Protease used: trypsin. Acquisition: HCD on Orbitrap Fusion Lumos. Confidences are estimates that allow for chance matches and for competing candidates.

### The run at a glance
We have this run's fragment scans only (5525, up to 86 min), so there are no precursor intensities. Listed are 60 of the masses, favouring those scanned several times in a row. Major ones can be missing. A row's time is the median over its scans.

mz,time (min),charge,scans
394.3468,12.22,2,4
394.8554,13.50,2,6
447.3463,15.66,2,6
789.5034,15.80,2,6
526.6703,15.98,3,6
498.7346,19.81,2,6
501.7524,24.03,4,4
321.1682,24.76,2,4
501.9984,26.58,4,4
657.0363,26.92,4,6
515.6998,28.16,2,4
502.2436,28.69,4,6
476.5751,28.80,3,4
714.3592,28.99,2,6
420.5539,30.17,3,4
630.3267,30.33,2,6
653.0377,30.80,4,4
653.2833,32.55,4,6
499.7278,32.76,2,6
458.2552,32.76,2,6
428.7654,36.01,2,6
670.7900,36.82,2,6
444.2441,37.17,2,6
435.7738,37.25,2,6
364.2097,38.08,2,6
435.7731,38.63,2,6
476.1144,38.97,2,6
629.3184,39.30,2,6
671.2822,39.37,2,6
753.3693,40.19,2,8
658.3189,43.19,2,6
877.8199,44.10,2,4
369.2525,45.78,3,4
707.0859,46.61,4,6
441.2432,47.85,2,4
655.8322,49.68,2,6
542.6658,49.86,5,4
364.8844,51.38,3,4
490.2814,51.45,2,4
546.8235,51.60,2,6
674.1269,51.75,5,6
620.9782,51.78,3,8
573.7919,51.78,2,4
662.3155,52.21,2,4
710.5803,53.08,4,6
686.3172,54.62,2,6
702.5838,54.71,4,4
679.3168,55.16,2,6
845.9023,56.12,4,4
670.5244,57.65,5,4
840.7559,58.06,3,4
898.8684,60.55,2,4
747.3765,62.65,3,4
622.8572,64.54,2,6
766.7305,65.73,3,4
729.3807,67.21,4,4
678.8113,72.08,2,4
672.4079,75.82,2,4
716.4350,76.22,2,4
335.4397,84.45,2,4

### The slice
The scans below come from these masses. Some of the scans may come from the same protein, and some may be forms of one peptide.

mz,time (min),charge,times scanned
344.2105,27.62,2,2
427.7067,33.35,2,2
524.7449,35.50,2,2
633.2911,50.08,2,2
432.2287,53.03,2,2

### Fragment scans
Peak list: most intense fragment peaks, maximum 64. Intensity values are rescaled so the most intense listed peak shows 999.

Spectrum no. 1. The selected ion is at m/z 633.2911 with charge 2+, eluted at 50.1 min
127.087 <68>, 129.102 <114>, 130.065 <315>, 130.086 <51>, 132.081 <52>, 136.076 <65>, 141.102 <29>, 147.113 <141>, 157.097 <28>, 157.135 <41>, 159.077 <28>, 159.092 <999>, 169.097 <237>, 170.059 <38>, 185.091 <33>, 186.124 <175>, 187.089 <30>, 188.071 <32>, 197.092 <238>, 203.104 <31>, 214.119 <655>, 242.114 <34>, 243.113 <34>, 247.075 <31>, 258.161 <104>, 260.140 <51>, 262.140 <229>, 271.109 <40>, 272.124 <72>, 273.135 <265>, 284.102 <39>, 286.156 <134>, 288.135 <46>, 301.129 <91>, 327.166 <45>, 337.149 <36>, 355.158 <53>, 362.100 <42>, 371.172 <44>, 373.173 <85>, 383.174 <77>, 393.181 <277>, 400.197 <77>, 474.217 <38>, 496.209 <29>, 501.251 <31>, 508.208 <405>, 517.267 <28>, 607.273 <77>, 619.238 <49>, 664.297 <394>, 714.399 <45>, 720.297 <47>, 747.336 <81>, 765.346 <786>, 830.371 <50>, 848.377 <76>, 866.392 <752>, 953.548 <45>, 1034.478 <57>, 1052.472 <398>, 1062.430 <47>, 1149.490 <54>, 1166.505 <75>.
Likeliest peptide: no reliable match

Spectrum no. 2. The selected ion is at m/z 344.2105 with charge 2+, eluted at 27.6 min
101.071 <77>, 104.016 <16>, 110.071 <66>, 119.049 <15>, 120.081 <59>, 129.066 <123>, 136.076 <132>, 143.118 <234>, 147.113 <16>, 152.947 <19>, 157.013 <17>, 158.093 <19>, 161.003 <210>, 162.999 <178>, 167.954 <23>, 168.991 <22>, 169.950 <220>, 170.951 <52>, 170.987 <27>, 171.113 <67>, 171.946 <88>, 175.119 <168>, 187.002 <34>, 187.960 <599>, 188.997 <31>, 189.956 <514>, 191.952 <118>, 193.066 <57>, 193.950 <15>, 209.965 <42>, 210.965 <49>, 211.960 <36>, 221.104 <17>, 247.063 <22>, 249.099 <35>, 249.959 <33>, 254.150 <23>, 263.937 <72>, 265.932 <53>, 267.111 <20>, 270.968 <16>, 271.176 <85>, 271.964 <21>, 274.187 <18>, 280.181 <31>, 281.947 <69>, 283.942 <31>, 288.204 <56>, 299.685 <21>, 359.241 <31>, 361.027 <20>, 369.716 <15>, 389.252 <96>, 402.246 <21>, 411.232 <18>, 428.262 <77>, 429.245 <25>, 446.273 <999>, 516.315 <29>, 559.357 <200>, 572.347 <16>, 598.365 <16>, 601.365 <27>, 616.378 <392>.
Likeliest peptide: AGLGTLR
Conf.: confident, 99%
Interpreted peaks: 101.071 [a2] | 129.066 [b2] | 143.118 [internal GL-CO] | 158.093 [y1-NH3] | 171.113 [internal GL] | 175.119 [y1] | 271.176 [y2-NH3] | 280.181 [y5(2+)] | 288.204 [y2] | 299.685 [y6-H2O(2+)] | 389.252 [y3] | 428.262 [y4-H2O] | 429.245 [y4-NH3] | 446.273 [y4] | 559.357 [y5] | 598.365 [y6-H2O] | 616.378 [y6]

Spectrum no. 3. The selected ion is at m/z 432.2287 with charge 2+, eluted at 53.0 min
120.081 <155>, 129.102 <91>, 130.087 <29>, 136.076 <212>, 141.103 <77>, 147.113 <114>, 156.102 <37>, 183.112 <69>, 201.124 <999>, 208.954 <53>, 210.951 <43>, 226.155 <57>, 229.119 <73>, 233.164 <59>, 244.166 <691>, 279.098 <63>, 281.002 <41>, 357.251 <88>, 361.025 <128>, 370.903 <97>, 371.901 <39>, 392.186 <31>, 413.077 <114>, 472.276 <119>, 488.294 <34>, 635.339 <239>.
Likeliest peptide: DLYDLPK
Conf.: confident, 99%
Interpreted peaks: 129.102 [y1-H2O] | 130.087 [y1-NH3] | 136.076 [imm Y] | 147.113 [y1] | 201.124 [a2] | 226.155 [y2-H2O] | 229.119 [b2] | 244.166 [y2] | 279.098 [internal YD] | 357.251 [y3] | 392.186 [b3] | 472.276 [y4] | 635.339 [y5]

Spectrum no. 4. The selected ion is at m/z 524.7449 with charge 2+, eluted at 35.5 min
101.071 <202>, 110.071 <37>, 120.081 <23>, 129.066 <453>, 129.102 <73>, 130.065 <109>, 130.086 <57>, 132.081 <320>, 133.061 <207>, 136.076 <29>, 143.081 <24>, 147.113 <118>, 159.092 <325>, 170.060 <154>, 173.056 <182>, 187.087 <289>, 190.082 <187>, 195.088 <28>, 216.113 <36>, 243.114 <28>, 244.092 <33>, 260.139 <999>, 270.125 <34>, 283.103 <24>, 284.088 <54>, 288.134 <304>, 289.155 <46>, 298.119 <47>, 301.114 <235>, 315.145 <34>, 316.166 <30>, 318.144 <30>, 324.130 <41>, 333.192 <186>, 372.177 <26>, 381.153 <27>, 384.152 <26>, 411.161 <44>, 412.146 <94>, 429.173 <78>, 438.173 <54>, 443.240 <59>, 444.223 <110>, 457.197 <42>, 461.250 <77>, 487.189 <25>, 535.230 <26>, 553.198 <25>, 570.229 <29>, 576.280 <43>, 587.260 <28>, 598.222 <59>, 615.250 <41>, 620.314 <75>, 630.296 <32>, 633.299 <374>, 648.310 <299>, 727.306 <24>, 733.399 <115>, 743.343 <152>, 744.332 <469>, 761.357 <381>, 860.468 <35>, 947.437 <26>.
Likeliest peptide: TWQGDQWK
Conf.: confident, 99%
Interpreted peaks: 101.071 [imm Q] | 129.102 [y1-H2O] | 130.086 [y1-NH3] | 147.113 [y1] | 159.092 [imm W] | 173.056 [internal GD] | 244.092 [internal DQ] | 260.139 [a2] | 270.125 [b2-H2O] | 288.134 [b2] | 301.114 [internal QGD] | 315.145 [internal WQ] | 316.166 [y2-NH3] | 333.192 [y2] | 372.177 [y6-H2O(2+)] | 429.173 [internal QGDQ] | 443.240 [y3-H2O] | 444.223 [y3-NH3] | 461.250 [y3] | 570.229 [b5-H2O] | 576.280 [y4] | 633.299 [y5] | 743.343 [y6-H2O] | 744.332 [y6-NH3] | 761.357 [y6] | 947.437 [y7]

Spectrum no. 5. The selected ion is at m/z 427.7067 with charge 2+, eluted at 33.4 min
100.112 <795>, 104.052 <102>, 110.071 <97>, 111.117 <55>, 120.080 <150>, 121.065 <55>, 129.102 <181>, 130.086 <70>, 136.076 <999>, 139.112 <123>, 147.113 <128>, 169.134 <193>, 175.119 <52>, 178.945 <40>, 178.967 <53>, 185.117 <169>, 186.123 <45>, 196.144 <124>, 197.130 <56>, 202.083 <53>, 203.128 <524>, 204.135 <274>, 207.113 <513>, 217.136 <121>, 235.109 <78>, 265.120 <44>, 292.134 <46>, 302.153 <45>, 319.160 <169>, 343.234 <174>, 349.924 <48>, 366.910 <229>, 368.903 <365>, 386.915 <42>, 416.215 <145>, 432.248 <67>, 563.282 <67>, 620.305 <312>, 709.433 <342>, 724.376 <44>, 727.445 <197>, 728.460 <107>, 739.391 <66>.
Likeliest peptide: AYGMLDGK
Conf.: confident, 99%
Interpreted peaks: 104.052 [imm M] | 129.102 [y1-H2O] | 130.086 [y1-NH3] | 136.076 [imm Y] | 147.113 [y1] | 186.123 [y2-H2O] | 204.135 [y2] | 207.113 [a2] | 235.109 [b2] | 292.134 [b3] | 302.153 [internal GML] | 319.160 [y3] | 432.248 [y4] | 563.282 [y5] | 620.305 [y6]

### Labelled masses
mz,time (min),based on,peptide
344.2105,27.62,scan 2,AGLGTLR
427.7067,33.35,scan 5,AYGMLDGK
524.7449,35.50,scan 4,TWQGDQWK
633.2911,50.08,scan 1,unlabelled
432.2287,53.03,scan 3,DLYDLPK